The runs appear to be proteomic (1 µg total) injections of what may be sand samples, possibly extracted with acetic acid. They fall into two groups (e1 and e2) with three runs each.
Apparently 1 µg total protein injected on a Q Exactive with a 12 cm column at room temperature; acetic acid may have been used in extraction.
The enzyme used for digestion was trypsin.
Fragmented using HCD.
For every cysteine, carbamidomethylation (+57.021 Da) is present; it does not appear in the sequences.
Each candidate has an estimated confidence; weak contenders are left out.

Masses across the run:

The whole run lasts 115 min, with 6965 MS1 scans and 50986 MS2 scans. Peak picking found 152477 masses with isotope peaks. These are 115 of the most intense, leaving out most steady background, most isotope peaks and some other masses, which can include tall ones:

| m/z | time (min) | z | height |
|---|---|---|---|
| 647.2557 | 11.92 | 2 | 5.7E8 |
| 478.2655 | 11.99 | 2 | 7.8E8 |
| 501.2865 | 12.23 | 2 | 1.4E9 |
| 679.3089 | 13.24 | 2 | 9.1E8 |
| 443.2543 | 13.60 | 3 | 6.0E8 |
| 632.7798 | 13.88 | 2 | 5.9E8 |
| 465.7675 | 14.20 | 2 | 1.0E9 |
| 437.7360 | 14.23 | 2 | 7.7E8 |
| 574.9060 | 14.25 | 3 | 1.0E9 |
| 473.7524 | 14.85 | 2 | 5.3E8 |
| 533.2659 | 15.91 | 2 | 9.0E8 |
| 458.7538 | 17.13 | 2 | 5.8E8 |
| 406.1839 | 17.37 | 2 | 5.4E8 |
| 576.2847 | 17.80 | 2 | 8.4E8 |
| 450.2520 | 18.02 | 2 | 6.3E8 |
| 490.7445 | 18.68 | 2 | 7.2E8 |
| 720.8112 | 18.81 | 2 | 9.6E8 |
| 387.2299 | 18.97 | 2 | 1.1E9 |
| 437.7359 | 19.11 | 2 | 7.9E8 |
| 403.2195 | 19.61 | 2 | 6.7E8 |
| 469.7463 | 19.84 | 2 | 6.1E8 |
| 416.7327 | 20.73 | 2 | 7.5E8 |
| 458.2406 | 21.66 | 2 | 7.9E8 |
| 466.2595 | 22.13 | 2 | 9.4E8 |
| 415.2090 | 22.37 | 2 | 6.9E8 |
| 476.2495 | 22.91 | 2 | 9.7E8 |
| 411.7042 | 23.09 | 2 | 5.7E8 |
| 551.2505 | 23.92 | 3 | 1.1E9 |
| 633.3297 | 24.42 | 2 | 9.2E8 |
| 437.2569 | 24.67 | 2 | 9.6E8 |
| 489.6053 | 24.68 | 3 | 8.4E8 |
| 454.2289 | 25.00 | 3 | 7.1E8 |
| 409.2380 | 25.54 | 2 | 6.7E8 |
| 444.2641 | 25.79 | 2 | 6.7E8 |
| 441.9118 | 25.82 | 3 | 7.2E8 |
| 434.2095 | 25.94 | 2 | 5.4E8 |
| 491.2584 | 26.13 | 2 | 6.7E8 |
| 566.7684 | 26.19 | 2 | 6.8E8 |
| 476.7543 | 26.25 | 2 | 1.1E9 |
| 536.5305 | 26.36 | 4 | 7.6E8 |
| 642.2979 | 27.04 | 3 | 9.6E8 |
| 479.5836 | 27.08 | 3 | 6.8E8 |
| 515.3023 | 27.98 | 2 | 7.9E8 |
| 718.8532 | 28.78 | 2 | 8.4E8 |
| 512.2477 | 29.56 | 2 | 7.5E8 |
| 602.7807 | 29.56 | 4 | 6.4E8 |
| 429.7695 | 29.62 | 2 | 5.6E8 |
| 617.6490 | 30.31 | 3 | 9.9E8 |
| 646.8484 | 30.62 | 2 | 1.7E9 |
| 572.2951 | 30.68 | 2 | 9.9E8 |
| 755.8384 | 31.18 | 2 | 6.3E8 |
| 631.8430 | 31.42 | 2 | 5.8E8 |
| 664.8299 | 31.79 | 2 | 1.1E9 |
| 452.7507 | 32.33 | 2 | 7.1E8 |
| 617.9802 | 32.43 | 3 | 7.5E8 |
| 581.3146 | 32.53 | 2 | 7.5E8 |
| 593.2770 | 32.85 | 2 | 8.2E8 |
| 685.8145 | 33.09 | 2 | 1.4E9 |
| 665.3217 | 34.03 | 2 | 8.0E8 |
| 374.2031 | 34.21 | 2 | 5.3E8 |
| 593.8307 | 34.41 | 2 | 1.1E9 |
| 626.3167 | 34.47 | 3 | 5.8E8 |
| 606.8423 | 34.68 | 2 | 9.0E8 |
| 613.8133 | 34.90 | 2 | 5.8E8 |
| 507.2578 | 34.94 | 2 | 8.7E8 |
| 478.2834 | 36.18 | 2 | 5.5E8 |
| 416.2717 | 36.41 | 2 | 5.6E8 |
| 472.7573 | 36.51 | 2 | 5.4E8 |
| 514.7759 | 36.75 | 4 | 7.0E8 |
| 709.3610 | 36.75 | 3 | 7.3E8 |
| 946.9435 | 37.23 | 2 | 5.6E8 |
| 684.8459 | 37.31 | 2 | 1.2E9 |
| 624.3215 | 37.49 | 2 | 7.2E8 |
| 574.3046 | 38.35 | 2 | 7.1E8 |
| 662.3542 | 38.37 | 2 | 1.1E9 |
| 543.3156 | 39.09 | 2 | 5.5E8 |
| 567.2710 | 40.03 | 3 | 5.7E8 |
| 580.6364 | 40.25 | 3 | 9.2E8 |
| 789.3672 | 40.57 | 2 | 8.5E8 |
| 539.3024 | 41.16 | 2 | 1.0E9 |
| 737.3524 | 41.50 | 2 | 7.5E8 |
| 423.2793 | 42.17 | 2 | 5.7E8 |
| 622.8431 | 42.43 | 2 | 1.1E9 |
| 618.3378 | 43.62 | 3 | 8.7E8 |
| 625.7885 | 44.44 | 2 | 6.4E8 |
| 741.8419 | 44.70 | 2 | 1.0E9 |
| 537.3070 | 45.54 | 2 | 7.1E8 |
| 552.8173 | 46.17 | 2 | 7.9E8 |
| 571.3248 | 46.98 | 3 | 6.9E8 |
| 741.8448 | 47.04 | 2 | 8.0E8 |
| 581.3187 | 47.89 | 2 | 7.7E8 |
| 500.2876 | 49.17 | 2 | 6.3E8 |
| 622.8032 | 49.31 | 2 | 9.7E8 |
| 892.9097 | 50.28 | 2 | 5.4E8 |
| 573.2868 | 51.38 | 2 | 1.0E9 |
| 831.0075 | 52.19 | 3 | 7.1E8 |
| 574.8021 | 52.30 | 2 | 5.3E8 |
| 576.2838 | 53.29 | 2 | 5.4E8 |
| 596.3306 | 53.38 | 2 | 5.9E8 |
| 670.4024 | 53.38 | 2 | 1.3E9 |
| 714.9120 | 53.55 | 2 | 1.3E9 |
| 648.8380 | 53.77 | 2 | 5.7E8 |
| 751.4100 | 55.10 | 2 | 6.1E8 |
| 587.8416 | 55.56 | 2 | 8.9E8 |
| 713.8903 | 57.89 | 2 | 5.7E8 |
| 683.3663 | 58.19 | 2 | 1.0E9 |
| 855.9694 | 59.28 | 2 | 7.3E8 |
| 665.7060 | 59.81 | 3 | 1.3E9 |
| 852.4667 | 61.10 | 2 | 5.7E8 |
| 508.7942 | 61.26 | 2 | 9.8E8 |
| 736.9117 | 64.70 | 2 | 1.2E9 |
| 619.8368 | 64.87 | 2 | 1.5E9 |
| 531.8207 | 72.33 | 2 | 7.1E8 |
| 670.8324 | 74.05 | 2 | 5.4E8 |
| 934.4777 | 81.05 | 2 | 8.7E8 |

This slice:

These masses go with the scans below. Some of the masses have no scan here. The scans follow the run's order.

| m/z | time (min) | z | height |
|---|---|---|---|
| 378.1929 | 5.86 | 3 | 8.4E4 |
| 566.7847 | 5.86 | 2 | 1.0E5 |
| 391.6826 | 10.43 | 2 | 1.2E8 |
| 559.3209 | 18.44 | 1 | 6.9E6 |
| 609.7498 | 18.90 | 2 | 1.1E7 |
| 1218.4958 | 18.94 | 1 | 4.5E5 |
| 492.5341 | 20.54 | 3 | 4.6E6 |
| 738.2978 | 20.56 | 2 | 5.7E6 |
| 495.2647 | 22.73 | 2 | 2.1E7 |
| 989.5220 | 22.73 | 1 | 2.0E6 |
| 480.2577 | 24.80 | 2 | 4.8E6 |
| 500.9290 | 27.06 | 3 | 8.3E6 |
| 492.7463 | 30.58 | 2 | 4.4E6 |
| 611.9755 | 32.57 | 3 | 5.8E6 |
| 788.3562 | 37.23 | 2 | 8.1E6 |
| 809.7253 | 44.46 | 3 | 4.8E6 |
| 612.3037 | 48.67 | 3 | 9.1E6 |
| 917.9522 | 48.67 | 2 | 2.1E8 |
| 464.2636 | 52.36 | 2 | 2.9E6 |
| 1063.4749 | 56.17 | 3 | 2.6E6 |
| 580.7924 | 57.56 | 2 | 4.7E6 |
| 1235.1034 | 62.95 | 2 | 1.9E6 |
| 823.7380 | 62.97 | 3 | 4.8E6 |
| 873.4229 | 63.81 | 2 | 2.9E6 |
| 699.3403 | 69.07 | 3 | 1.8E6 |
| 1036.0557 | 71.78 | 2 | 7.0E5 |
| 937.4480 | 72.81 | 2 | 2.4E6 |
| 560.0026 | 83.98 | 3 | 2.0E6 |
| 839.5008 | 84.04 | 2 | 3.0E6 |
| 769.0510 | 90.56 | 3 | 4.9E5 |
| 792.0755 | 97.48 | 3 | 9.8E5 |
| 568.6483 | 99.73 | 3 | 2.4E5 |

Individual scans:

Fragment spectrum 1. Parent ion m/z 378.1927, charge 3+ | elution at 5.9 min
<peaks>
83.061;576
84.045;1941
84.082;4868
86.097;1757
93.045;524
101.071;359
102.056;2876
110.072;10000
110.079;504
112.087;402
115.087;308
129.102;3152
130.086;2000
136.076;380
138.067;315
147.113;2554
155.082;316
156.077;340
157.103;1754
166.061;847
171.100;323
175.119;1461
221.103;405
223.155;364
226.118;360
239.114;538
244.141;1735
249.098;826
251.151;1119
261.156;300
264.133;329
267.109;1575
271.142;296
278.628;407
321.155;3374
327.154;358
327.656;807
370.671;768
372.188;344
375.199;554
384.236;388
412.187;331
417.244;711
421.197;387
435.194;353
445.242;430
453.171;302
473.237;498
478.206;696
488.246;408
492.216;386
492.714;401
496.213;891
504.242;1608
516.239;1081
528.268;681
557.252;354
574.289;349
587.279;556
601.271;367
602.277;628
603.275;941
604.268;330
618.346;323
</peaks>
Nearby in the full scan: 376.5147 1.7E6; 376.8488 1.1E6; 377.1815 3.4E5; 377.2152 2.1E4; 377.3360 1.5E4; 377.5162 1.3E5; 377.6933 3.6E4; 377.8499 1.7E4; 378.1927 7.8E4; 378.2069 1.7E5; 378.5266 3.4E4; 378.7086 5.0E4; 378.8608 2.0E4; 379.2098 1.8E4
Labelled peaks: y_1 +K 147.113 | y_4 +AAQ 417.244 | b_4 516.239 | b_5 +A 587.279 | y_1-18 129.102 | y_1-17 130.086 | y_5-18 528.268 | a_4 488.246 | precursor-18^3 372.188 | imm. E-18 84.045 | imm. K-17 84.082 | imm. Q 101.071 | imm. E 102.056 | imm. R-17 112.087
Top candidate: TREEAEAAQK
Estimated confidence: 90%

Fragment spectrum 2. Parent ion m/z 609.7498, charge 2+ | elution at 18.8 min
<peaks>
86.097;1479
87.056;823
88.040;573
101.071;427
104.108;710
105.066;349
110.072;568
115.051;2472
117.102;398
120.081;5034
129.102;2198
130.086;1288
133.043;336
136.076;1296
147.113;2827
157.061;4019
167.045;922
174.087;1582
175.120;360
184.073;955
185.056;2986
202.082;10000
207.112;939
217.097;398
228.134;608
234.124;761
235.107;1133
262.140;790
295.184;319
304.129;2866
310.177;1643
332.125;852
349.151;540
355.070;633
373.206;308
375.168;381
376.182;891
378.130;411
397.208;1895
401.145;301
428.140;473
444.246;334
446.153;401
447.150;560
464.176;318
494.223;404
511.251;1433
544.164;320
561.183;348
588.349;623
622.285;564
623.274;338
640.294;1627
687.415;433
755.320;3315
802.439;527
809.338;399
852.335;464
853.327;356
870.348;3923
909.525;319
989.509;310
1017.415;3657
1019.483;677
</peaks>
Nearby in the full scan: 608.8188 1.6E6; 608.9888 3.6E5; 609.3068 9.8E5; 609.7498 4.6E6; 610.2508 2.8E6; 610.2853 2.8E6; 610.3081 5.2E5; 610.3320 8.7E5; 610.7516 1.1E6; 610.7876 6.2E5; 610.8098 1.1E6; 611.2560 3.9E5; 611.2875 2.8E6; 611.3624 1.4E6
Labelled peaks: y_1 +K 147.113 | y_2 +Y 310.177 | y_3 +S 397.208 | y_4 +N 511.251 | y_5 +E 640.294 | y_6 +D 755.320 | y_7 +D 870.348 | y_8 +F 1017.415 | b_2 +SN 202.082 | b_3 +F 349.151 | b_4 +D 464.176 | y_1-18 129.102 | y_1-17 130.086 | y_4-17 494.223 | y_5-18 622.285 | y_5-17 623.274 | y_7-18 852.335 | y_7-17 853.327 | b_2-18 184.073 | b_2-17 185.056 | b_3-17 332.125 | b_4-17 447.150 | a_2 174.087 | int(FDD) 378.130 | int(DENS) 446.153 | imm. N 87.056 | imm. D 88.040 | imm. F 120.081 | imm. Y 136.076
Top candidate: SNFDDENSYK
Estimated confidence: 99%

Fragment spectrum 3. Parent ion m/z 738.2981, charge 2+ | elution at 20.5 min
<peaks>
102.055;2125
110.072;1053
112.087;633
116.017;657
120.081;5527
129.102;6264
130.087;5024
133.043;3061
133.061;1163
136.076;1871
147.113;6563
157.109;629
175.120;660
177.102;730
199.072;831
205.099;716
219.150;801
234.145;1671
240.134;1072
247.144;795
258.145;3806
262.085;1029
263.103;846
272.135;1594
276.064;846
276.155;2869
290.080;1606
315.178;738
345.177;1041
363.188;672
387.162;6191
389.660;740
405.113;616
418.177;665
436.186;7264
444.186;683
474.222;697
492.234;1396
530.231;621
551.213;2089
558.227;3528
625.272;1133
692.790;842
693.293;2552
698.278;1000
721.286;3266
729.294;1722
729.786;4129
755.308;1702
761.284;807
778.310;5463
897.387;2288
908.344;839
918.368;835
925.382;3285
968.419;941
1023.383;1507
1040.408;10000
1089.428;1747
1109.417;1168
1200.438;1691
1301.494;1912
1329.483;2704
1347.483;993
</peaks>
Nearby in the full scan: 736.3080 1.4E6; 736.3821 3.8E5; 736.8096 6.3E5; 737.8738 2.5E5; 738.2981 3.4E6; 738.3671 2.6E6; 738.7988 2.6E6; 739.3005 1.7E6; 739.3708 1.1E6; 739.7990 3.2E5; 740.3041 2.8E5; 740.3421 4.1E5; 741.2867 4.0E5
Labelled peaks: y_1 +K 147.113 | y_2 +E 276.155 | y_3 +C 436.186 | y_4 +D 551.213 | y_5 +F 698.278 | y_6 +G 755.308 | y_7 +Y 918.368 | y_9 +GN 1089.428 | b_2 +RD 272.135 | b_3 +D 387.162 | b_4 +G 444.186 | b_5 +N 558.227 | b_6 +Y 721.286 | b_7 +G 778.310 | b_7^2 389.660 | b_8 +F 925.382 | b_9 +D 1040.408 | b_10 +C 1200.438 | b_11 +E 1329.483 | y_1-18 129.102 | y_1-17 130.087 | y_2-18 258.145 | y_3-18 418.177 | b_7-17 761.284 | b_9-17 1023.383 | a_5 530.231 | a_6 693.293 | a_8 897.387 | a_11 1301.494 | precursor-18^2 729.294 | precursor-17^2 729.786 | int(GF-28) 177.102 | int(GF) 205.099 | int(CE-28) 262.085 | int(FD) 263.103 | int(DC) 276.064 | int(CE) 290.080 | imm. E 102.055 | imm. R-17 112.087 | imm. F 120.081 | imm. C(cam) 133.043 | imm. Y 136.076
Top candidate: RDDGNYGFDCEK
Estimated confidence: 99%

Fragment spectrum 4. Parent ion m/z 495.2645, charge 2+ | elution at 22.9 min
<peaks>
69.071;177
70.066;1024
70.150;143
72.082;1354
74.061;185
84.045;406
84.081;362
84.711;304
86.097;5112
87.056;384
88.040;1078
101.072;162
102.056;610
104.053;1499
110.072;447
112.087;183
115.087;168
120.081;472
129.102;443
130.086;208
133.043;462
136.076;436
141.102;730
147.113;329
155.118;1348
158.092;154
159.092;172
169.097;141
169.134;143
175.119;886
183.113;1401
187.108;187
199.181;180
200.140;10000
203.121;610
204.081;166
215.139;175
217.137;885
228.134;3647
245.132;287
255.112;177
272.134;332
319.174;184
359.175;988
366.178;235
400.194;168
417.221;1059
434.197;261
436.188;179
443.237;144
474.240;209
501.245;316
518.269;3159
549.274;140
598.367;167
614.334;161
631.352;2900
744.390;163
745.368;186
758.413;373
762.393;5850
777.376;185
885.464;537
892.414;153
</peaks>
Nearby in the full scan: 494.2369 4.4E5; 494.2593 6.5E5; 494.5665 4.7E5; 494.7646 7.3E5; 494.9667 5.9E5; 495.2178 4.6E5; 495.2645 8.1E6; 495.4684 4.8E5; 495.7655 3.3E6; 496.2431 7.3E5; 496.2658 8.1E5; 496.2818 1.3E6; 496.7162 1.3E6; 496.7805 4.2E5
Labelled peaks: y_1 +R 175.119 | y_4 +GAN 417.221 | y_5 +T 518.269 | y_6 +I 631.352 | y_7 +M 762.393 | b_2 +NI 228.134 | b_3 +M 359.175 | y_1-17 158.092 | y_2-17 272.134 | y_4-17 400.194 | y_5-17 501.245 | y_7-17 745.368 | a_1 87.056 | a_2 200.140 | int(IT) 215.139 | int(IM-28) 217.137 | int(IM) 245.132 | imm. T 74.061 | imm. L/I 86.097 | imm. M 104.053 | imm. R-17 112.087
Top candidate: NIMITGANR
Estimated confidence: 99%
Probably mixed in: VDVEICEK (2+, m/z 496.24): y_1 147.113 | y_3 436.188 | y_4 549.274 | y_6 777.376 | y_7 892.414

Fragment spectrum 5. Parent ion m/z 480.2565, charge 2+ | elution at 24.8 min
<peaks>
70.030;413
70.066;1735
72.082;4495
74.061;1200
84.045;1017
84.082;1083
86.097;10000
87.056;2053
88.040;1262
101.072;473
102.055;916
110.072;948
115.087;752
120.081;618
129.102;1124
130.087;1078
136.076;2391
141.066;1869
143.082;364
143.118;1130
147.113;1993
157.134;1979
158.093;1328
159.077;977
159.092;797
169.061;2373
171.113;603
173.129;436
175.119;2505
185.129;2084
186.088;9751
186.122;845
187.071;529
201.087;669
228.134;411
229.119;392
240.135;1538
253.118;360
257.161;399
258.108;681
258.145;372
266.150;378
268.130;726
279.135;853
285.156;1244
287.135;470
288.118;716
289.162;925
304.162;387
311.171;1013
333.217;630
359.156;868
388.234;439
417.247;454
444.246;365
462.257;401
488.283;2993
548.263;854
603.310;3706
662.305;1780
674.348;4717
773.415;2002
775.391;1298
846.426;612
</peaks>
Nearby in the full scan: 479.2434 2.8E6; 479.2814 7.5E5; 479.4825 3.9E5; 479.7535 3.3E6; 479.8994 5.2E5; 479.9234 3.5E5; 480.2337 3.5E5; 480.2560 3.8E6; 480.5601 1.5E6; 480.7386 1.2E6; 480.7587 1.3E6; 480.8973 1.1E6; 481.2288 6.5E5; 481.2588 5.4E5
Labelled peaks: y_1 +R 175.119 | y_3 +GG 289.162 | y_4 +V 388.234 | y_5 +C 548.263 | y_6 +N 662.305 | y_7 +L 775.391 | y_8 +A 846.426 | b_2 +LA 185.129 | y_1-17 158.093 | a_2 157.134 | imm. V 72.082 | imm. L/I 86.097 | imm. N 87.056
Top candidate: LALNCVGGR
Estimated confidence: 90%
Probably mixed in: ANVADALER (2+, m/z 479.75): b_2 186.088 | b_3 285.156 | y_2 304.162 | y_3 417.247 | y_4 488.283 | y_5 603.310 | y_6 674.348 | y_7 773.415

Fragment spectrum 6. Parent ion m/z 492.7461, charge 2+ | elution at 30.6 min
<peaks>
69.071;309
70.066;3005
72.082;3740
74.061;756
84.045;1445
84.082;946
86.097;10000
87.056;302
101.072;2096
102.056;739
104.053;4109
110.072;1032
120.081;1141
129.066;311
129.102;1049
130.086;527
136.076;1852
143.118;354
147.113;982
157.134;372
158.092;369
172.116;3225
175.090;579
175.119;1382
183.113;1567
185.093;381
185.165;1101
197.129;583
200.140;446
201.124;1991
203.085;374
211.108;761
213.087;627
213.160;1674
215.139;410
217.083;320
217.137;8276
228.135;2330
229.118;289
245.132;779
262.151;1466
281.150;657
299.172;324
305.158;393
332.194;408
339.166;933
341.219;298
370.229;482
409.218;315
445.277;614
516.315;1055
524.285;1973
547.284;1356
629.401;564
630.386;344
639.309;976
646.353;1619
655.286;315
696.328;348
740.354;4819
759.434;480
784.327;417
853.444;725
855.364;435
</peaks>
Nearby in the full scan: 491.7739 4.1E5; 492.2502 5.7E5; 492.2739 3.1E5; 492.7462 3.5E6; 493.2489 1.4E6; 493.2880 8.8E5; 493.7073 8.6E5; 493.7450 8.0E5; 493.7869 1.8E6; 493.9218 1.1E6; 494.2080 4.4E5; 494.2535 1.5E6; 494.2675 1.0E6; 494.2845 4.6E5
Labelled peaks: y_1 +R 175.119 | y_4 +TTF 524.285 | y_5 +D 639.309 | y_6 +T 740.354 | y_7 +I 853.444 | b_2 +MI 245.132 | y_1-17 158.092 | y_2-17 305.158 | a_2 217.137 | int(IT-18) 197.129 | int(IT) 215.139 | int(TD) 217.083 | imm. T 74.061 | imm. L/I 86.097 | imm. M 104.053 | imm. F 120.081
Top candidate: MITDTTFR
Estimated confidence: 99%

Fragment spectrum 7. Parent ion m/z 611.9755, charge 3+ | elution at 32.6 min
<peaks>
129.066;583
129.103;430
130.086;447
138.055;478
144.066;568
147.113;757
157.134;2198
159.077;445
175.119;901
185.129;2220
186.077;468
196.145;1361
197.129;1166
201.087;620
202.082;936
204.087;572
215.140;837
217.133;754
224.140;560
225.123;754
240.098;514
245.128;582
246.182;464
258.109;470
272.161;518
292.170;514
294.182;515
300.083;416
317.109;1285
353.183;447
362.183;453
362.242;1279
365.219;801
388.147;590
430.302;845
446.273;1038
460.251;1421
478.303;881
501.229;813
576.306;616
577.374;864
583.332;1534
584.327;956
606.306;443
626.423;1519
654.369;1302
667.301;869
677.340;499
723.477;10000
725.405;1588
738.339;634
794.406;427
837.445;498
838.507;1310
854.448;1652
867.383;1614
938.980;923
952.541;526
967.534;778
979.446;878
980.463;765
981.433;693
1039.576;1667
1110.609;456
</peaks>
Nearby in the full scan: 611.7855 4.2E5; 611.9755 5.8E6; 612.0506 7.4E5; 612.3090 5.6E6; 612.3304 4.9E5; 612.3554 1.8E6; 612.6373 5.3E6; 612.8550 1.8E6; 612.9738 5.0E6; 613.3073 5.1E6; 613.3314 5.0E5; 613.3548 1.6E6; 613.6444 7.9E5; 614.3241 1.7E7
Labelled peaks: y_1 +R 175.119 | y_4 +TVA 446.273 | y_5 +H 583.332 | y_5^2 292.170 | y_6 +A 654.369 | y_7 +A 725.405 | y_8 +E 854.448 | y_9 +L 967.534 | y_13^2 677.340 | b_3 +QIE(-18.01) 353.183 | b_6 +QGE 667.301 | b_7 +A 738.339 | b_8 +E 867.383 | b_9 +L 980.463 | b_2-18 224.140 | b_2-17 225.123 | precursor-17^3 606.306 | int(GEA-18) 240.098 | int(GEA) 258.109 | int(TVA) 272.161
Top candidate: QIE(-18.01)QGEAELEAAHTVAR
Estimated confidence: 80%
Alternatives: QIEQGEAE(-18.01)LEAAHTVAR, probability 5%; other, probability 15%
Too few site-determining ions to place the modification firmly.

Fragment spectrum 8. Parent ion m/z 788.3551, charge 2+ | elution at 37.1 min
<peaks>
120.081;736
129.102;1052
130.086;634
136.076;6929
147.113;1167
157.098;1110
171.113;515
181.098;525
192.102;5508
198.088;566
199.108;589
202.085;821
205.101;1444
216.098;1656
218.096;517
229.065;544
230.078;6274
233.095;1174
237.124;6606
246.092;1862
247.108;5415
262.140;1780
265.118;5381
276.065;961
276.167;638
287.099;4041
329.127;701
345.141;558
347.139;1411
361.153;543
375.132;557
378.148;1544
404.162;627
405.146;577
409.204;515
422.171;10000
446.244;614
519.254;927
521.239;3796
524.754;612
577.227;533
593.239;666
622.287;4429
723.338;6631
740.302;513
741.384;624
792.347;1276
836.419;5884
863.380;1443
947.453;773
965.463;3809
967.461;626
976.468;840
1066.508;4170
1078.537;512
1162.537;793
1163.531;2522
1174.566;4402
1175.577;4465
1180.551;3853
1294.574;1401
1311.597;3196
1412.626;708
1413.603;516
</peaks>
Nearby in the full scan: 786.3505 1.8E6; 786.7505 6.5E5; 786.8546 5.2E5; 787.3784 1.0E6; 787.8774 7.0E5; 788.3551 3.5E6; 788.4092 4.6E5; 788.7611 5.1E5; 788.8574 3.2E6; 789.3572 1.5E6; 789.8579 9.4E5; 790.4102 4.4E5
Labelled peaks: y_1 +K 147.113 | y_2 +D 262.140 | y_3 +C 422.171 | y_4 +V 521.239 | y_5 +T 622.287 | y_6 +T 723.338 | y_7 +L 836.419 | y_8 +E 965.463 | y_9 +T 1066.508 | y_10 +N 1180.551 | y_11 +M 1311.597 | b_2 +YT 265.118 | y_1-18 129.102 | y_1-17 130.086 | y_3-18 404.162 | y_3-17 405.146 | y_8-18 947.453 | y_9-18^2 524.754 | y_10-18 1162.537 | y_10-17 1163.531 | y_11-17 1294.574 | b_2-18 247.108 | b_3-18 378.148 | b_5-18 593.239 | a_2 237.124 | int(NT-18) 198.088 | int(TM-28) 205.101 | int(NT) 216.098 | int(MN-28) 218.096 | int(TM) 233.095 | int(MN) 246.092 | int(CD) 276.065 | int(TMN-18) 329.127 | int(NTE) 345.141 | int(TMN) 347.139 | int(TVC) 361.153 | int(VCD) 375.132 | imm. Y 136.076
Top candidate: YTMNTELTTVCDK
Estimated confidence: 99%

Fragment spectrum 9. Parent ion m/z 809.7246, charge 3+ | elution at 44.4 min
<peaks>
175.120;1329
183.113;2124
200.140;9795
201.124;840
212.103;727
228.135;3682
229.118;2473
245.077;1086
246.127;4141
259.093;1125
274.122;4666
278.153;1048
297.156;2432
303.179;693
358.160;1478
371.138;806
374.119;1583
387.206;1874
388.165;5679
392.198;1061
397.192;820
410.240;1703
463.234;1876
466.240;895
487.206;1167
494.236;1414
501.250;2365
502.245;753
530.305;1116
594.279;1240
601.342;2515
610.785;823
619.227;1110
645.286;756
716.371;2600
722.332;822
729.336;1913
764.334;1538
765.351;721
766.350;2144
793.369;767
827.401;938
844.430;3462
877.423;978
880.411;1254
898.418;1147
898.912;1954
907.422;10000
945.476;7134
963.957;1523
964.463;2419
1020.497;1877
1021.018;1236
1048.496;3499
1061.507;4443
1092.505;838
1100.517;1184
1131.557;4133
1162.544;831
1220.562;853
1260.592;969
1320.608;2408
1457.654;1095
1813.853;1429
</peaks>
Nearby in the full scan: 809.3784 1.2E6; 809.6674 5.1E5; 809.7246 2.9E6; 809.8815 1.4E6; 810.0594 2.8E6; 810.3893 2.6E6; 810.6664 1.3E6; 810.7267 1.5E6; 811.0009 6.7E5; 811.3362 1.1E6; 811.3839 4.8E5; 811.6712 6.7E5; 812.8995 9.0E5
Labelled peaks: y_2 +MK 278.153 | y_3 +N 392.198 | y_4 +A 463.234 | y_5 +M 594.279 | y_6 +Q 722.332 | y_7 +A 793.369 | y_7^2 397.192 | y_8 +S 880.411 | y_10 +PA 1048.496 | y_11 +N 1162.544 | y_13 +GT 1320.608 | y_14 +H 1457.654 | y_14^2 729.336 | y_18 1813.853 | y_18^2 907.422 | y_19^2 +I 963.957 | y_20^2 +L 1020.497 | y_21^2 +C 1100.517 | b_2 +NI 228.135 | b_3 +C 388.165 | b_4 +L 501.250 | y_18-18^2 898.418 | y_18-17^2 898.912 | b_3-17 371.138 | b_17-18^2 844.430 | a_2 200.140 | int(NP) 212.103 | int(IC-28) 246.127 | int(IC) 274.122 | int(ICL) 387.206 | int(PTSAH) 494.236 | y_19^2 iso1 964.463
Top candidate: NICLIPTSAHGTNPASAQMANMK
Estimated confidence: 99%

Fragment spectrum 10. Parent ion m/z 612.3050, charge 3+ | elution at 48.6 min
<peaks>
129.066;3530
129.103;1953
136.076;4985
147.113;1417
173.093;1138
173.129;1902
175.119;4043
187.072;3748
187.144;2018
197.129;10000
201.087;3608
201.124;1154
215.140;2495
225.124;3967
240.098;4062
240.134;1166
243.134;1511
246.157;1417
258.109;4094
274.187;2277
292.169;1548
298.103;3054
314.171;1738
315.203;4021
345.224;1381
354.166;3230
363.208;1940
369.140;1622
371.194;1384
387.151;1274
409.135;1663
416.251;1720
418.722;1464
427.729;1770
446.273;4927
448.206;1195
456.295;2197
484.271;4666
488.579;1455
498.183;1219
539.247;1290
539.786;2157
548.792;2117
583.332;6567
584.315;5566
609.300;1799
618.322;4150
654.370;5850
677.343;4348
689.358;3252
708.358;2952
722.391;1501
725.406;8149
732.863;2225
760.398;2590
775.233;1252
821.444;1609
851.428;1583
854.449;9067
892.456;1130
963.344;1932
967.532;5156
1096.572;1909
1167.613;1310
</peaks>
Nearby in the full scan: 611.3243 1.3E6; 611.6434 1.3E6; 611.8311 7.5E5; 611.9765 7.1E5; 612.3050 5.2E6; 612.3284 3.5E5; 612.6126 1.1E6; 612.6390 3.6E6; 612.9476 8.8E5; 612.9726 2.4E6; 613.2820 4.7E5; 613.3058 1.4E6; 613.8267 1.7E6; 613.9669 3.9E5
Labelled peaks: y_1 +R 175.119 | y_2 +A 246.157 | y_3 +V 345.224 | y_4 +T 446.273 | y_5 +H 583.332 | y_5^2 292.169 | y_6 +A 654.370 | y_7 +A 725.406 | y_7^2 363.208 | y_8 +E 854.449 | y_8^2 427.729 | y_9 +L 967.532 | y_9^2 484.271 | y_10 +E 1096.572 | y_10^2 548.792 | y_11 +A 1167.613 | y_11^2 584.315 | y_13^2 +GE 677.343 | b_2 +(-17.03)-QI 225.124 | b_3 +E 354.166 | b_5 +QG 539.247 | y_8-18^2 418.722 | y_10-18^2 539.786 | y_14-17^2 732.863 | a_2 197.129 | int(EA-28) 173.093 | int(TV-28) 173.129 | int(GE) 187.072 | int(EA) 201.087 | int(TV) 201.124 | int(IE-28) 215.140 | int(EQ-18) 240.098 | int(IE) 243.134 | int(EQ) 258.109 | int(AEL) 314.171 | int(IEQ) 371.194 | int(GEAE) 387.151
Top candidate: (-17.03)-QIEQGEAELEAAHTVAR
Estimated confidence: 99%
Probably mixed in: CPGCCASVALAAGLSADR (3+, m/z 612.61): y_6 618.322 | y_7 689.358 | y_8 760.398 | b_9 963.344

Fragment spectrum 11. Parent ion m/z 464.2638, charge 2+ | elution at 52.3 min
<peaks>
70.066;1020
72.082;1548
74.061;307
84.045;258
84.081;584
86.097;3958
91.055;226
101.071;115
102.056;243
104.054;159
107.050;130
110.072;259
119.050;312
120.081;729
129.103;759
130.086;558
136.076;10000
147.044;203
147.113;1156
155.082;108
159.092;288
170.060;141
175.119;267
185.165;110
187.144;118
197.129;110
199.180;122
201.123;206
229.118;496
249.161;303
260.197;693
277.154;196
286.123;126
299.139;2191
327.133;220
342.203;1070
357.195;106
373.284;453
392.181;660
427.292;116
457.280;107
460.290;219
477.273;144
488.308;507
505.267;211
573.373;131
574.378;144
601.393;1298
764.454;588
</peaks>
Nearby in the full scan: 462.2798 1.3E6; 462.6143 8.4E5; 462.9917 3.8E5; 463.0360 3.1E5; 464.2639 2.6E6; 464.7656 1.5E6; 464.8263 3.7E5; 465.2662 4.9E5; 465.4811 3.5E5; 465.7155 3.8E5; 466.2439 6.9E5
Labelled peaks: y_1 +K 147.113 | y_2 +L 260.197 | y_3 +L 373.284 | y_4 +D 488.308 | y_5 +I 601.393 | y_6 +Y 764.454 | b_2 +YY 327.133 | y_1-18 129.103 | y_1-17 130.086 | a_2 299.139 | int(ID-28) 201.123 | int(ID) 229.118 | int(YI-28) 249.161 | int(YI) 277.154 | int(IDL) 342.203 | int(YID) 392.181 | int(YIDL) 505.267 | imm. K-17 84.081 | imm. L/I 86.097 | imm. Y 136.076
Top candidate: YYIDLLK
Estimated confidence: 99%

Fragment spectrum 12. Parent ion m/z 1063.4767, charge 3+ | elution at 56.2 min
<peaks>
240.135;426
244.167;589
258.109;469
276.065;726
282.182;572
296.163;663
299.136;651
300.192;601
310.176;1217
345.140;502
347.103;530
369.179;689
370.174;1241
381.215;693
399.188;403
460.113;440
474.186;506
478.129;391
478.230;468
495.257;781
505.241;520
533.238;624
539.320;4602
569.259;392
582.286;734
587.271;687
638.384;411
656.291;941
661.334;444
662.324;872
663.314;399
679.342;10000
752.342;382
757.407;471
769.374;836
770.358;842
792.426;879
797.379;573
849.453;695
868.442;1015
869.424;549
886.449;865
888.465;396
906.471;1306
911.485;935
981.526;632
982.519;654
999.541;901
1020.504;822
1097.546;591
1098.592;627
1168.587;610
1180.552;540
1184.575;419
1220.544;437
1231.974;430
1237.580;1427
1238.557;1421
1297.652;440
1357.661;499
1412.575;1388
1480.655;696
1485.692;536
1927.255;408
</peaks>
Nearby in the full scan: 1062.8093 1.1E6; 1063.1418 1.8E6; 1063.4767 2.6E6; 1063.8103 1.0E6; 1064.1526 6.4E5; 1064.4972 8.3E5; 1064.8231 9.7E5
Labelled peaks: y_2 +YK 310.176 | y_3 +A 381.215 | y_4 +N 495.257 | y_5 +S 582.286 | y_6 +P 679.342 | y_7 +L 792.426 | y_8 +G 849.453 | y_9 +G 906.471 | y_10 +N 1020.504 | y_11 +C 1180.552 | y_12 +G 1237.580 | y_14 +DQ 1480.655 | b_3 +LVS 300.192 | b_7 757.407 | b_8 +E 886.449 | b_9 +L 999.541 | b_10 +V 1098.592 | y_4-17 478.230 | y_6-18 661.334 | y_6-17 662.324 | y_9-18 888.465 | y_12-17 1220.544 | b_3-18 282.182 | b_8-18 868.442 | b_8-17 869.424 | b_9-18 981.526 | b_9-17 982.519 | int(EQ) 258.109 | int(DC) 276.065 | int(PSN) 299.136 | int(SEQ) 345.140 | int(PSNA) 370.174 | int(SEQE) 474.186 | int(PSNAY) 533.238
Top candidate: LVSLSEQELVDCDSMDQGCNGGLPSNAYK as its M+2 isotope
Estimated confidence: 99%

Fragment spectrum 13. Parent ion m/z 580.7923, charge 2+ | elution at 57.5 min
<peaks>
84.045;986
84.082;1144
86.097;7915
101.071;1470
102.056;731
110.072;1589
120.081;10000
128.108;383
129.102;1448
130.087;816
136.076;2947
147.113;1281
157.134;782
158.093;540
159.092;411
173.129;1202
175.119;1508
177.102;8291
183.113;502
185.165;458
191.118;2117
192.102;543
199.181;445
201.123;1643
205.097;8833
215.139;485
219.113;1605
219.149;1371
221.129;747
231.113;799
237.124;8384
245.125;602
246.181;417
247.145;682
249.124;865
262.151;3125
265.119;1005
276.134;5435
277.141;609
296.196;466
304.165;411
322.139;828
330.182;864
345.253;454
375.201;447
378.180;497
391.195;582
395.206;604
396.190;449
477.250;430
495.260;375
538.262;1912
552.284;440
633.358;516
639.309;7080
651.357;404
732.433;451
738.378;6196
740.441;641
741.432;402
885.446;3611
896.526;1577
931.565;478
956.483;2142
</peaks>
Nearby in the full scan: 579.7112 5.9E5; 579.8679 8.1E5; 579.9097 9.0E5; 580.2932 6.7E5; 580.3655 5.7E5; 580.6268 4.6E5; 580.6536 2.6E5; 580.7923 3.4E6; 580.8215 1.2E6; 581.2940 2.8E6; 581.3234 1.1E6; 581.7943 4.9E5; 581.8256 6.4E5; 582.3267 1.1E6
Labelled peaks: y_1 +R 175.119 | y_2 +S 262.151 | y_3 +E 391.195 | y_4 +F 538.262 | y_5 +T 639.309 | y_6 +V 738.378 | y_7 +F 885.446 | y_8 +A 956.483 | y_9^2 +F 552.284 | b_2 +GF 205.097 | b_3 +A 276.134 | y_1-17 158.093 | y_2-17 245.125 | a_2 177.102 | int(VT-28) 173.129 | int(VT-18) 183.113 | int(FA-28) 191.118 | int(VT) 201.123 | int(FA) 219.113 | int(FV-28) 219.149 | int(TF-28) 221.129 | int(TF-18) 231.113 | int(FV) 247.145 | int(TF) 249.124 | int(FVTF) 495.260 | imm. E-18 84.045 | imm. E 102.056 | imm. F 120.081
Top candidate: GFAFVTFESR
Estimated confidence: 99%

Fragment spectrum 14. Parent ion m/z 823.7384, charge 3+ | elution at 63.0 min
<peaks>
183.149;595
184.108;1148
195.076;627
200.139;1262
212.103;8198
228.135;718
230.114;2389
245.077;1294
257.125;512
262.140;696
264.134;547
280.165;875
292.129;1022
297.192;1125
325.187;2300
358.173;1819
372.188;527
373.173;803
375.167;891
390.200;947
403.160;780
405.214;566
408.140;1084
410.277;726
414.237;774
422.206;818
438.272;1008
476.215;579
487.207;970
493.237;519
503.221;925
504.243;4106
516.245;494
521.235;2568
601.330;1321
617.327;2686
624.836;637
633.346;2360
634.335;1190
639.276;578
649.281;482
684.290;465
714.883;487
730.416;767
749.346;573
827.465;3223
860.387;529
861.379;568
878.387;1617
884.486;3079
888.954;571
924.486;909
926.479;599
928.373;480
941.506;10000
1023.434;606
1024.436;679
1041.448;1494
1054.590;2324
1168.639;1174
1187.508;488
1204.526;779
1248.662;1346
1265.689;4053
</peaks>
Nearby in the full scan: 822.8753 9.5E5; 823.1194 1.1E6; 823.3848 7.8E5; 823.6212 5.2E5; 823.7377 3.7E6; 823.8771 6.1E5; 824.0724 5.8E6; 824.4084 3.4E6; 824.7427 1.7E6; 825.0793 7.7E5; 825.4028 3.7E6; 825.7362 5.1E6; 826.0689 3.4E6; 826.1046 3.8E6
Labelled peaks: y_2 +DK 262.140 | y_3 +Q 390.200 | y_4 +N 504.243 | y_5 +L 617.327 | y_6 +L 730.416 | y_7 +P 827.465 | y_7^2 414.237 | y_8 +G 884.486 | y_9 +G 941.506 | y_10 +I 1054.590 | y_11 +N 1168.639 | y_12 +P 1265.689 | y_12^2 633.346 | y_13^2 +Y 714.883 | b_2 +TQ 230.114 | b_3 +Q 358.173 | b_4 +Y 521.235 | b_6 +ID 749.346 | b_7 +E 878.387 | b_8 +Y 1041.448 | b_9 +Y 1204.526 | y_3-18 372.188 | y_3-17 373.173 | y_9-17 924.486 | y_12-17 1248.662 | y_12-17^2 624.836 | b_2-18 212.103 | b_4-18 503.221 | b_7-18 860.387 | b_8-18 1023.434 | b_8-17 1024.436 | b_9-17 1187.508 | int(NI-28) 200.139 | int(NI) 228.135 | int(DE) 245.077 | int(QQ) 257.125 | int(QY-28) 264.134 | int(QY) 292.129 | int(PNI) 325.187 | int(YPN) 375.167 | int(QYI) 405.214 | int(DEY) 408.140 | int(PLLN) 438.272
Top candidate: TQQYIDEYYPNIGGPLLNQDK
Estimated confidence: 99%

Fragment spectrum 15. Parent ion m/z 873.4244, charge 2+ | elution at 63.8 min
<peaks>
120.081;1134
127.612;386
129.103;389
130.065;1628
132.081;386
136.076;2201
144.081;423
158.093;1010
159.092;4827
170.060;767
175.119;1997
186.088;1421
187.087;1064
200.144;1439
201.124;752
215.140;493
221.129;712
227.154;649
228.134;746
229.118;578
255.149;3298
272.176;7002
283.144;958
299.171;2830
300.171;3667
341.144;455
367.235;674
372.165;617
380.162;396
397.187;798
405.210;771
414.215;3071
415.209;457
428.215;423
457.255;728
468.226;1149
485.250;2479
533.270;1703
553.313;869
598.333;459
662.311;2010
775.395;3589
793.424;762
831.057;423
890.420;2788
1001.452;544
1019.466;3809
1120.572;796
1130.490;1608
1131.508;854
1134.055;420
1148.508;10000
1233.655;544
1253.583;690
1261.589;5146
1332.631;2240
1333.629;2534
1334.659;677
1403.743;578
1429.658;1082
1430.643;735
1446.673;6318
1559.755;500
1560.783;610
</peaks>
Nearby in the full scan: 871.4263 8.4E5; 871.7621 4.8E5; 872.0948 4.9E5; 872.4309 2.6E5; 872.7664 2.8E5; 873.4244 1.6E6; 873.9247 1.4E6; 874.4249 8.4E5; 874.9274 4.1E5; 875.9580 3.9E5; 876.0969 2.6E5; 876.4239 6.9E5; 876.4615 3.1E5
Labelled peaks: y_1 +R 175.119 | y_3 +TE 405.210 | y_4 +Q 533.270 | y_5 +E 662.311 | y_6 +I 775.395 | y_7 +D 890.420 | y_8 +E 1019.466 | y_9 +E 1148.508 | y_10 +I 1261.589 | y_11 +A 1332.631 | y_12 +N 1446.673 | y_13 +L 1559.755 | b_2 +WL 300.171 | b_3 +N 414.215 | b_4 +A 485.250 | b_5 +I 598.333 | y_1-17 158.093 | y_8-18 1001.452 | y_9-18 1130.490 | y_12-17 1429.658 | b_3-17 397.187 | b_4-17 468.226 | a_2 272.176 | a_4 457.255 | int(NA) 186.088 | int(DI-28) 201.124 | int(LN) 228.134 | int(DI) 229.118 | int(LNA) 299.171 | int(NAIE) 428.215 | imm. W 159.092 | y_11 iso1 1333.629
Top candidate: WLNAIEEDIEQTER
Estimated confidence: 99%

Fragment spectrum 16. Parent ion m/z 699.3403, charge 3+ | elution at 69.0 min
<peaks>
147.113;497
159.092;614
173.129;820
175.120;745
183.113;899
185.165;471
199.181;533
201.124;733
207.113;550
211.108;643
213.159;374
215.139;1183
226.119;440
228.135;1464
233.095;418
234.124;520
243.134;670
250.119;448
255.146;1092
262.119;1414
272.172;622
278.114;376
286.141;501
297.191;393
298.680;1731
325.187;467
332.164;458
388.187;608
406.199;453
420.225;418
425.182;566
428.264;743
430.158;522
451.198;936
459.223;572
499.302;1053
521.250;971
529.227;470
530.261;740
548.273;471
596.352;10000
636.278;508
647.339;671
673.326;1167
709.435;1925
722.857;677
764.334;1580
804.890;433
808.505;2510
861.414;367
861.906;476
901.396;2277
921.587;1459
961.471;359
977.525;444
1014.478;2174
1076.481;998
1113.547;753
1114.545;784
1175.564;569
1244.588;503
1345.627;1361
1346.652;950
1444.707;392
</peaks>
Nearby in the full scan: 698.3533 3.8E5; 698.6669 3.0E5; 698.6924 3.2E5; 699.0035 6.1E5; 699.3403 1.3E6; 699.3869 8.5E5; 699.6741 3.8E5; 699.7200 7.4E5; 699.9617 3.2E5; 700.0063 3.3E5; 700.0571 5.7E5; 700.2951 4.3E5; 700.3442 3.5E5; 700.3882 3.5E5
Labelled peaks: y_1 +R 175.120 | y_4 +MNT 521.250 | y_5 +D 636.278 | y_6 +Q 764.334 | y_7 +H 901.396 | y_7^2 451.198 | y_8 +L 1014.478 | y_9 +V 1113.547 | y_10 +M 1244.588 | y_11 +T 1345.627 | y_11^2 673.326 | y_12 +V 1444.707 | y_12^2 722.857 | y_14^2 +NY 861.414 | b_2 +LN 228.135 | y_9-18^2 548.273 | b_2-17 211.108 | int(VTM) 332.164 | int(FNY) 425.182 | y_9 iso1 1114.545
Top candidate: LNFNYVTMVLHQDMNTR
Estimated confidence: 99%
Probably mixed in: ELYAAVENADVIVIPAGVPR (3+, m/z 699.39): b_2 243.134 | y_2 272.172 | b_3 406.199 | y_4 428.264 | y_5 499.302 | y_6 596.352 | b_6 647.339 | y_7 709.435 | y_8 808.505 | y_9 921.587 | b_11 1175.564

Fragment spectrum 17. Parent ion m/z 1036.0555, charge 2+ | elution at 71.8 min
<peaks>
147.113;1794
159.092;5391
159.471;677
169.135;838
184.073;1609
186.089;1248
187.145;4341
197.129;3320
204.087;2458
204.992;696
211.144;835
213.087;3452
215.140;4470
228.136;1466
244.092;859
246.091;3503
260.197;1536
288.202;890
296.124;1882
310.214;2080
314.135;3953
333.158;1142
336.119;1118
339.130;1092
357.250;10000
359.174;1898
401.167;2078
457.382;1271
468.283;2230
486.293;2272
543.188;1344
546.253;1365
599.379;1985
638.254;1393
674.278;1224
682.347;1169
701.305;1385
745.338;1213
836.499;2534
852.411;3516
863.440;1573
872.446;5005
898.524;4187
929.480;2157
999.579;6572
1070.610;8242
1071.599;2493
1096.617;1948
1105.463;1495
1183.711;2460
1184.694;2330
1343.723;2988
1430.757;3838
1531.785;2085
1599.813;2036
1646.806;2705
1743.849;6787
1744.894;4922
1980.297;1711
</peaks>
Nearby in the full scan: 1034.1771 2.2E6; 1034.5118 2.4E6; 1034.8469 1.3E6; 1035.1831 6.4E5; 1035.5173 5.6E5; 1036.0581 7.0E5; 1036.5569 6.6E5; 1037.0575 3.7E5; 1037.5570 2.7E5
Labelled peaks: y_1 +K 147.113 | y_2 +L 260.197 | y_3 +P 357.250 | y_4 +E 486.293 | y_5 +I 599.379 | y_8 +GLE 898.524 | y_9 +T 999.579 | y_10 +A 1070.610 | y_12 +CL 1343.723 | y_13 +S 1430.757 | y_16^2 +PDT 872.446 | b_2 +LT 215.140 | y_4-18 468.283 | y_16-18^2 863.440 | b_2-18 197.129 | b_3-18 310.214 | a_2 187.145 | int(LP) 211.144 | int(PD) 213.087 | int(PDT-18) 296.124 | int(PDT) 314.135 | int(PDTS) 401.167 | int(PDTSCL) 674.278
Top candidate: LTLPDTSCLATGLEIEPLK
Estimated confidence: 99%

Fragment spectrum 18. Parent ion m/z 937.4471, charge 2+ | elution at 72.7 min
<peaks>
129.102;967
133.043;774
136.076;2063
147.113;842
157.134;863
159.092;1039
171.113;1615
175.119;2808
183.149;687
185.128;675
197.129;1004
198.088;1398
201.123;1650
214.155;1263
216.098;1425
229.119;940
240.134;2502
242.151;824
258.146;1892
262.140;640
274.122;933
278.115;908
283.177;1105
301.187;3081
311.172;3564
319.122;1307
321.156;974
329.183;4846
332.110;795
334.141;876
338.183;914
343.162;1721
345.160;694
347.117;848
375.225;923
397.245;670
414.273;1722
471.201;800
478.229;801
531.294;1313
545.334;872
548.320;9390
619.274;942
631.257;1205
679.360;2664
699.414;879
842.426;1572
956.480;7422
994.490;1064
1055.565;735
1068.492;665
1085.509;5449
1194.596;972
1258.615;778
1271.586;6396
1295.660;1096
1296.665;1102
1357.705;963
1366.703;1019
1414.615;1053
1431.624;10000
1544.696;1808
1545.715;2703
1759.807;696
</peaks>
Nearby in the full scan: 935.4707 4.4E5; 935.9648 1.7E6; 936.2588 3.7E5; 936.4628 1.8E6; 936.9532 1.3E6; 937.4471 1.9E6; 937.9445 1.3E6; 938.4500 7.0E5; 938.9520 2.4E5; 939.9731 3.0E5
Labelled peaks: y_1 +R 175.119 | y_2 +Y 338.183 | y_4 +PL 548.320 | y_5 +M 679.360 | y_6 +Y 842.426 | y_8 +EN 1085.509 | y_9 +W 1271.586 | y_10 +C 1431.624 | y_11 +I 1544.696 | y_14 +GSA 1759.807 | b_2 +IG 171.113 | b_3 +S 258.146 | b_4 +A 329.183 | y_2-17 321.156 | y_4-17 531.294 | y_8-17 1068.492 | b_3-18 240.134 | b_4-18 311.172 | a_4 301.187 | int(AI-28) 157.134 | int(AI) 185.128 | int(GSA-18) 198.088 | int(GSA) 216.098 | int(IC) 274.122 | int(NY) 278.115 | int(CW-28) 319.122 | int(AIC) 345.160 | int(CW) 347.117 | imm. C(cam) 133.043 | imm. Y 136.076 | imm. W 159.092
Top candidate: IGSAICWENYMPLYR as its M+1 isotope
Estimated confidence: 99%

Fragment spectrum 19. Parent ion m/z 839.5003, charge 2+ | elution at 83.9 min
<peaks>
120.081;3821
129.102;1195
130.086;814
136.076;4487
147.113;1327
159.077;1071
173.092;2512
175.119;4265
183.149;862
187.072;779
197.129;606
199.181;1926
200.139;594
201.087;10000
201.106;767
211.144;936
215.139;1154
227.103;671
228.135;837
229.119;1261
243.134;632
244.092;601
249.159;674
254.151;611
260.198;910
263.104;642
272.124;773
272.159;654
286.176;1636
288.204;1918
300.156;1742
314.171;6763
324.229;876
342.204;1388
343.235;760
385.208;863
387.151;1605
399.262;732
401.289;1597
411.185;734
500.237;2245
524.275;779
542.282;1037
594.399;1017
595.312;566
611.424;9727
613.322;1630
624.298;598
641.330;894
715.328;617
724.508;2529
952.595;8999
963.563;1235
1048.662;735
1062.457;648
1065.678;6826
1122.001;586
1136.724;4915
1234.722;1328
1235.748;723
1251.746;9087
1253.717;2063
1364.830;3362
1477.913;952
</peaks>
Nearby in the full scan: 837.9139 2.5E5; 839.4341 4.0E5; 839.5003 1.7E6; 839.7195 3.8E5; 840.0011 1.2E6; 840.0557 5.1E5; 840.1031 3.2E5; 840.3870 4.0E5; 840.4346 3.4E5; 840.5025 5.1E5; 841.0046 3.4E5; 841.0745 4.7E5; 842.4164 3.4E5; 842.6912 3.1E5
Labelled peaks: y_1 +R 175.119 | y_2 +I 288.204 | y_3 +L 401.289 | y_5 +PI 611.424 | y_6 +L 724.508 | y_8 +NN 952.595 | y_9 +L 1065.678 | y_10 +A 1136.724 | y_11 +D 1251.746 | y_12 +I 1364.830 | y_13 +I 1477.913 | b_2 +AE 201.087 | b_3 +I 314.171 | b_5 +ID 542.282 | b_6 +A 613.322 | y_5-17 594.399 | y_9-17 1048.662 | y_11-17 1234.722 | b_5-18 524.275 | b_6-18 595.312 | a_2 173.092 | a_3 286.176 | int(DA-28) 159.077 | int(LP-28) 183.149 | int(DA) 187.072 | int(LN-28) 200.139 | int(LP) 211.144 | int(EI-28) 215.139 | int(LN) 228.135 | int(ID) 229.119 | int(EI) 243.134 | int(IDA) 300.156 | int(LPI) 324.229 | int(IID) 342.204
Top candidate: AEIIDALNNLPILIR
Estimated confidence: 99%

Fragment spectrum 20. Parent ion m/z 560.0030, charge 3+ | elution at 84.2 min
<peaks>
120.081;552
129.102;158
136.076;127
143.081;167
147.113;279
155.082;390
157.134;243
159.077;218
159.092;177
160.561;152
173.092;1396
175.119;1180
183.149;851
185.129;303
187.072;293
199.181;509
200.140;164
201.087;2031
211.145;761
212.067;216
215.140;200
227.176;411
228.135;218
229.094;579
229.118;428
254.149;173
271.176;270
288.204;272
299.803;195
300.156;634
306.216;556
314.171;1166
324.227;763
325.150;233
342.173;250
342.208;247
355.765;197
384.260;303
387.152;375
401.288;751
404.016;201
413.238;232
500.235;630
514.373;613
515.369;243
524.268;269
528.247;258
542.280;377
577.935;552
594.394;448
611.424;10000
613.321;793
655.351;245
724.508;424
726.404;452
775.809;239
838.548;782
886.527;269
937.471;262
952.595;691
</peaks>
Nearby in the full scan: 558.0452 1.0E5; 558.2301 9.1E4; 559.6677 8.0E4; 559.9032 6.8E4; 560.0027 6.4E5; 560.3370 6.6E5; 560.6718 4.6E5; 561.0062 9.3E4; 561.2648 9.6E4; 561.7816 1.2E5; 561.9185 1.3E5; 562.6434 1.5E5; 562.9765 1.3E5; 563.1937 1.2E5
The same neutral mass as scan 19, in a different charge state and at about the same time. The peaks in common include that scan's b_5, b_6, y_1, y_2, y_3, y_5, y_6 and y_8.
Labelled peaks: y_1 +R 175.119 | y_2 +I 288.204 | y_3 +L 401.288 | y_4 +I 514.373 | y_5 +P 611.424 | y_5^2 306.216 | y_6 +L 724.508 | y_7 +N 838.548 | y_8 +N 952.595 | b_2 +AE 201.087 | b_3 +I 314.171 | b_5 +ID 542.280 | b_6 +A 613.321 | b_7 +L 726.404 | y_2-17 271.176 | y_3-17 384.260 | y_5-17 594.394 | b_5-18 524.268 | b_9-17 937.471 | a_2 173.092 | int(AL-28) 157.134 | int(DA-28) 159.077 | int(LP-28) 183.149 | int(AL) 185.129 | int(DA) 187.072 | int(II-28) 199.181 | int(LN-28) 200.140 | int(LP) 211.145 | int(II) 227.176 | int(LN) 228.135 | int(NN) 229.094 | int(ID) 229.118 | int(IDA) 300.156 | int(LPI) 324.227 | int(IIDA) 413.238
Top candidate: AEIIDALNNLPILIR
Estimated confidence: 99%

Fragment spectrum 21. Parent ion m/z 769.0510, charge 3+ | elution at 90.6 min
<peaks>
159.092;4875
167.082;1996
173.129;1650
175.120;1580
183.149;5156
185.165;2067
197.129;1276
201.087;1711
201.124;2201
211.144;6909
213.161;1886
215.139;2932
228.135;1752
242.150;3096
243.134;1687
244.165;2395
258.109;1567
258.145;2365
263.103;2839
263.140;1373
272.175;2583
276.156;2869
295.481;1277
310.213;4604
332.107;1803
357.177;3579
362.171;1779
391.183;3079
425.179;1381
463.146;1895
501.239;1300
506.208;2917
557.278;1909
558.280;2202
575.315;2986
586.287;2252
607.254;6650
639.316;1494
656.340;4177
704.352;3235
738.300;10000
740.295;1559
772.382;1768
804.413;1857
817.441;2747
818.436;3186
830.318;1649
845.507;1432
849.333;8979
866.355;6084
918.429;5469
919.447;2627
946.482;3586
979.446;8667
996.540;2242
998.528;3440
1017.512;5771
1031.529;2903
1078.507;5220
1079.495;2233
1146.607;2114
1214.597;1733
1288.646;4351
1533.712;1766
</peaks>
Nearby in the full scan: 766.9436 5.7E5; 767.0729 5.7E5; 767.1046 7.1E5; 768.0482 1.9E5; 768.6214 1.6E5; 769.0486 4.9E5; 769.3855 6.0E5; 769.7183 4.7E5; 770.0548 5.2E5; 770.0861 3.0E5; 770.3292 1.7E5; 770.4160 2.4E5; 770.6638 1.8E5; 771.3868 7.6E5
Labelled peaks: y_2 +EK 276.156 | y_3 +D 391.183 | y_4 +D 506.208 | y_5 +T 607.254 | y_6 +M 738.300 | y_7 +Q 866.355 | y_8 +I 979.446 | y_9 +V 1078.507 | y_11 +PL 1288.646 | b_4 557.278 | b_5 +V 656.340 | b_7 +FD 918.429 | b_8 +V 1017.512 | y_2-18 258.145 | y_7-17 849.333 | b_5-17 639.316 | a_2 272.175 | int(PL-28) 183.149 | int(LV-28) 185.165 | int(VP) 197.129 | int(PL) 211.144 | int(LV) 213.161 | int(LQ) 242.150 | int(QE) 258.109 | int(FD) 263.103 | int(VPL) 310.213 | int(TDD) 332.107 | int(QEV) 357.177 | int(VFD) 362.171 | imm. W 159.092
Top candidate: WLQEVFDVPLVIQMTDDEK
Estimated confidence: 99%

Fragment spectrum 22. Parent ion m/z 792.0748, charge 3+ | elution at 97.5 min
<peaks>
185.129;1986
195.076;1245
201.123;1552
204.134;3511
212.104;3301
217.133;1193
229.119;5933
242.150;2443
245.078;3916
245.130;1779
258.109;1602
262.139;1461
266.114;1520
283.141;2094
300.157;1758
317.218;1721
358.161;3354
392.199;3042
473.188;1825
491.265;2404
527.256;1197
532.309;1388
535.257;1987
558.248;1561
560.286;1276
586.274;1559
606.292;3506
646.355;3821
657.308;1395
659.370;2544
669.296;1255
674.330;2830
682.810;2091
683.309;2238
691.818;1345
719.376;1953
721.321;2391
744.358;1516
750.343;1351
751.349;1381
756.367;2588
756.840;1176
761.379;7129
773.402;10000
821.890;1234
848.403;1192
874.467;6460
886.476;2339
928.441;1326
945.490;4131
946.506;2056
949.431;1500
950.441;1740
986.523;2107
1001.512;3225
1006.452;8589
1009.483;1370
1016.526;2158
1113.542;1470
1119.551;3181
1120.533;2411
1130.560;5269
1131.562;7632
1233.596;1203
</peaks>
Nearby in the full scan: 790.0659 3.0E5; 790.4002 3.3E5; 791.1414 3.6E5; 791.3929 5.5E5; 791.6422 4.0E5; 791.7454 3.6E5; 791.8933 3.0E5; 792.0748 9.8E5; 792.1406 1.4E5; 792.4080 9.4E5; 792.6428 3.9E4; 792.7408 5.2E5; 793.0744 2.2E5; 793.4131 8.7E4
Labelled peaks: y_2 +GK 204.134 | y_3 +I 317.218 | y_5 +TN 532.309 | y_6 +N 646.355 | y_7 +D 761.379 | y_8 +L 874.467 | y_9 +A 945.490 | y_10 +A 1016.526 | y_11 +D 1131.562 | b_2 +NP 212.104 | b_3 +A 283.141 | b_5 +PF 527.256 | b_6 +F 674.330 | b_7 +V 773.402 | b_8 +L 886.476 | b_9 +D 1001.512 | b_10 +E 1130.560 | y_7-17 744.358 | b_2-17 195.076 | b_3-17 266.114 | b_6-17 657.308 | b_7-17 756.367 | b_10-17 1113.542 | int(AL) 185.129 | int(LD-28) 201.123 | int(PF-28) 217.133 | int(LD) 229.119 | int(DE) 245.078 | int(PF) 245.130 | int(DAA) 258.109 | int(IDA) 300.157 | int(LDE) 358.161 | int(PFF) 392.199 | int(DEID) 473.188 | int(PFFV) 491.265 | int(PAPFF) 560.286 | int(PFFVLD) 719.376
Top candidate: NPAPFFVLDEIDAALDNTNIGK
Estimated confidence: 99%

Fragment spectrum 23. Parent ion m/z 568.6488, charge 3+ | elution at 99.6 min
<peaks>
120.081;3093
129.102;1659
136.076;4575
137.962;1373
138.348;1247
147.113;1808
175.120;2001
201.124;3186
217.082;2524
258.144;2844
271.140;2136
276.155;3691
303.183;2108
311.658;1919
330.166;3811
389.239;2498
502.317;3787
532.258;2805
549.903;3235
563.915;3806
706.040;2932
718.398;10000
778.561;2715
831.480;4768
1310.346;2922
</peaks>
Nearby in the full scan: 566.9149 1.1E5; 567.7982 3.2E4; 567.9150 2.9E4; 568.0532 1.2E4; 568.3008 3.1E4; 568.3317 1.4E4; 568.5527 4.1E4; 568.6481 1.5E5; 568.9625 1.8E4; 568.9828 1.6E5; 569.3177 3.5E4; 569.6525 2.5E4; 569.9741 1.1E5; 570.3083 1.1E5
Labelled peaks: y_1 +K 147.113 | y_2 +E 276.155 | y_3 +I 389.239 | y_4 +I 502.317 | y_6 +SE 718.398 | y_7 +L 831.480 | b_3 +AAQ 271.140 | b_5 +NF 532.258 | y_1-18 129.102 | y_2-18 258.144 | int(LS) 201.124 | int(SE) 217.082 | int(LSE) 330.166 | imm. F 120.081
Top candidate: AAQNFIDLLSEIIEK
Estimated confidence: 99%

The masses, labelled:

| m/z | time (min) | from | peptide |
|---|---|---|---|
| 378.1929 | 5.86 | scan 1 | TREEAEAAQK |
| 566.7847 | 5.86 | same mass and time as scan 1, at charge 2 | TREEAEAAQK |
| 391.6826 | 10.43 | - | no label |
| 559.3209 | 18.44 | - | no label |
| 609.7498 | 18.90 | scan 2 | SNFDDENSYK |
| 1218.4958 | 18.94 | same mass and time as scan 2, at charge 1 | SNFDDENSYK |
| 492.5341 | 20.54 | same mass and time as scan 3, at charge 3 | RDDGNYGFDCEK |
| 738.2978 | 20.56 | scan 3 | RDDGNYGFDCEK |
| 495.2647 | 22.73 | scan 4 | NIMITGANR |
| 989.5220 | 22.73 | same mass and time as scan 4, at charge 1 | NIMITGANR |
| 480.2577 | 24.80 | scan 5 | LALNCVGGR |
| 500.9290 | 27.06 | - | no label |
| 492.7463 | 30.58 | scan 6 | MITDTTFR |
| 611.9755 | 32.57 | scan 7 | QIE(-18.01)QGEAELEAAHTVAR (site uncertain) |
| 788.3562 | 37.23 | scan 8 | YTMNTELTTVCDK |
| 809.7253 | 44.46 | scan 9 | NICLIPTSAHGTNPASAQMANMK |
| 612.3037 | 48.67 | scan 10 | (-17.03)-QIEQGEAELEAAHTVAR |
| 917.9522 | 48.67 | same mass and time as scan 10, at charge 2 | (-17.03)-QIEQGEAELEAAHTVAR |
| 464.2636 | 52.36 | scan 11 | YYIDLLK |
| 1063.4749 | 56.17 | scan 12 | LVSLSEQELVDCDSMDQGCNGGLPSNAYK as its M+2 isotope |
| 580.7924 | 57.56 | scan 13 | GFAFVTFESR |
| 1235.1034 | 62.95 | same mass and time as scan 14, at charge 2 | TQQYIDEYYPNIGGPLLNQDK |
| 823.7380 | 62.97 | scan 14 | TQQYIDEYYPNIGGPLLNQDK |
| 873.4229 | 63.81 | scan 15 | WLNAIEEDIEQTER |
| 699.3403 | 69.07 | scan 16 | LNFNYVTMVLHQDMNTR |
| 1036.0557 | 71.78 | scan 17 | LTLPDTSCLATGLEIEPLK |
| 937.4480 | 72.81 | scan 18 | IGSAICWENYMPLYR as its M+1 isotope |
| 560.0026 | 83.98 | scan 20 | AEIIDALNNLPILIR |
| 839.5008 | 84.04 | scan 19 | AEIIDALNNLPILIR |
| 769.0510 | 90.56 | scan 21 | WLQEVFDVPLVIQMTDDEK |
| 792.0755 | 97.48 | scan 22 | NPAPFFVLDEIDAALDNTNIGK |
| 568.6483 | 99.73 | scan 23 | AAQNFIDLLSEIIEK |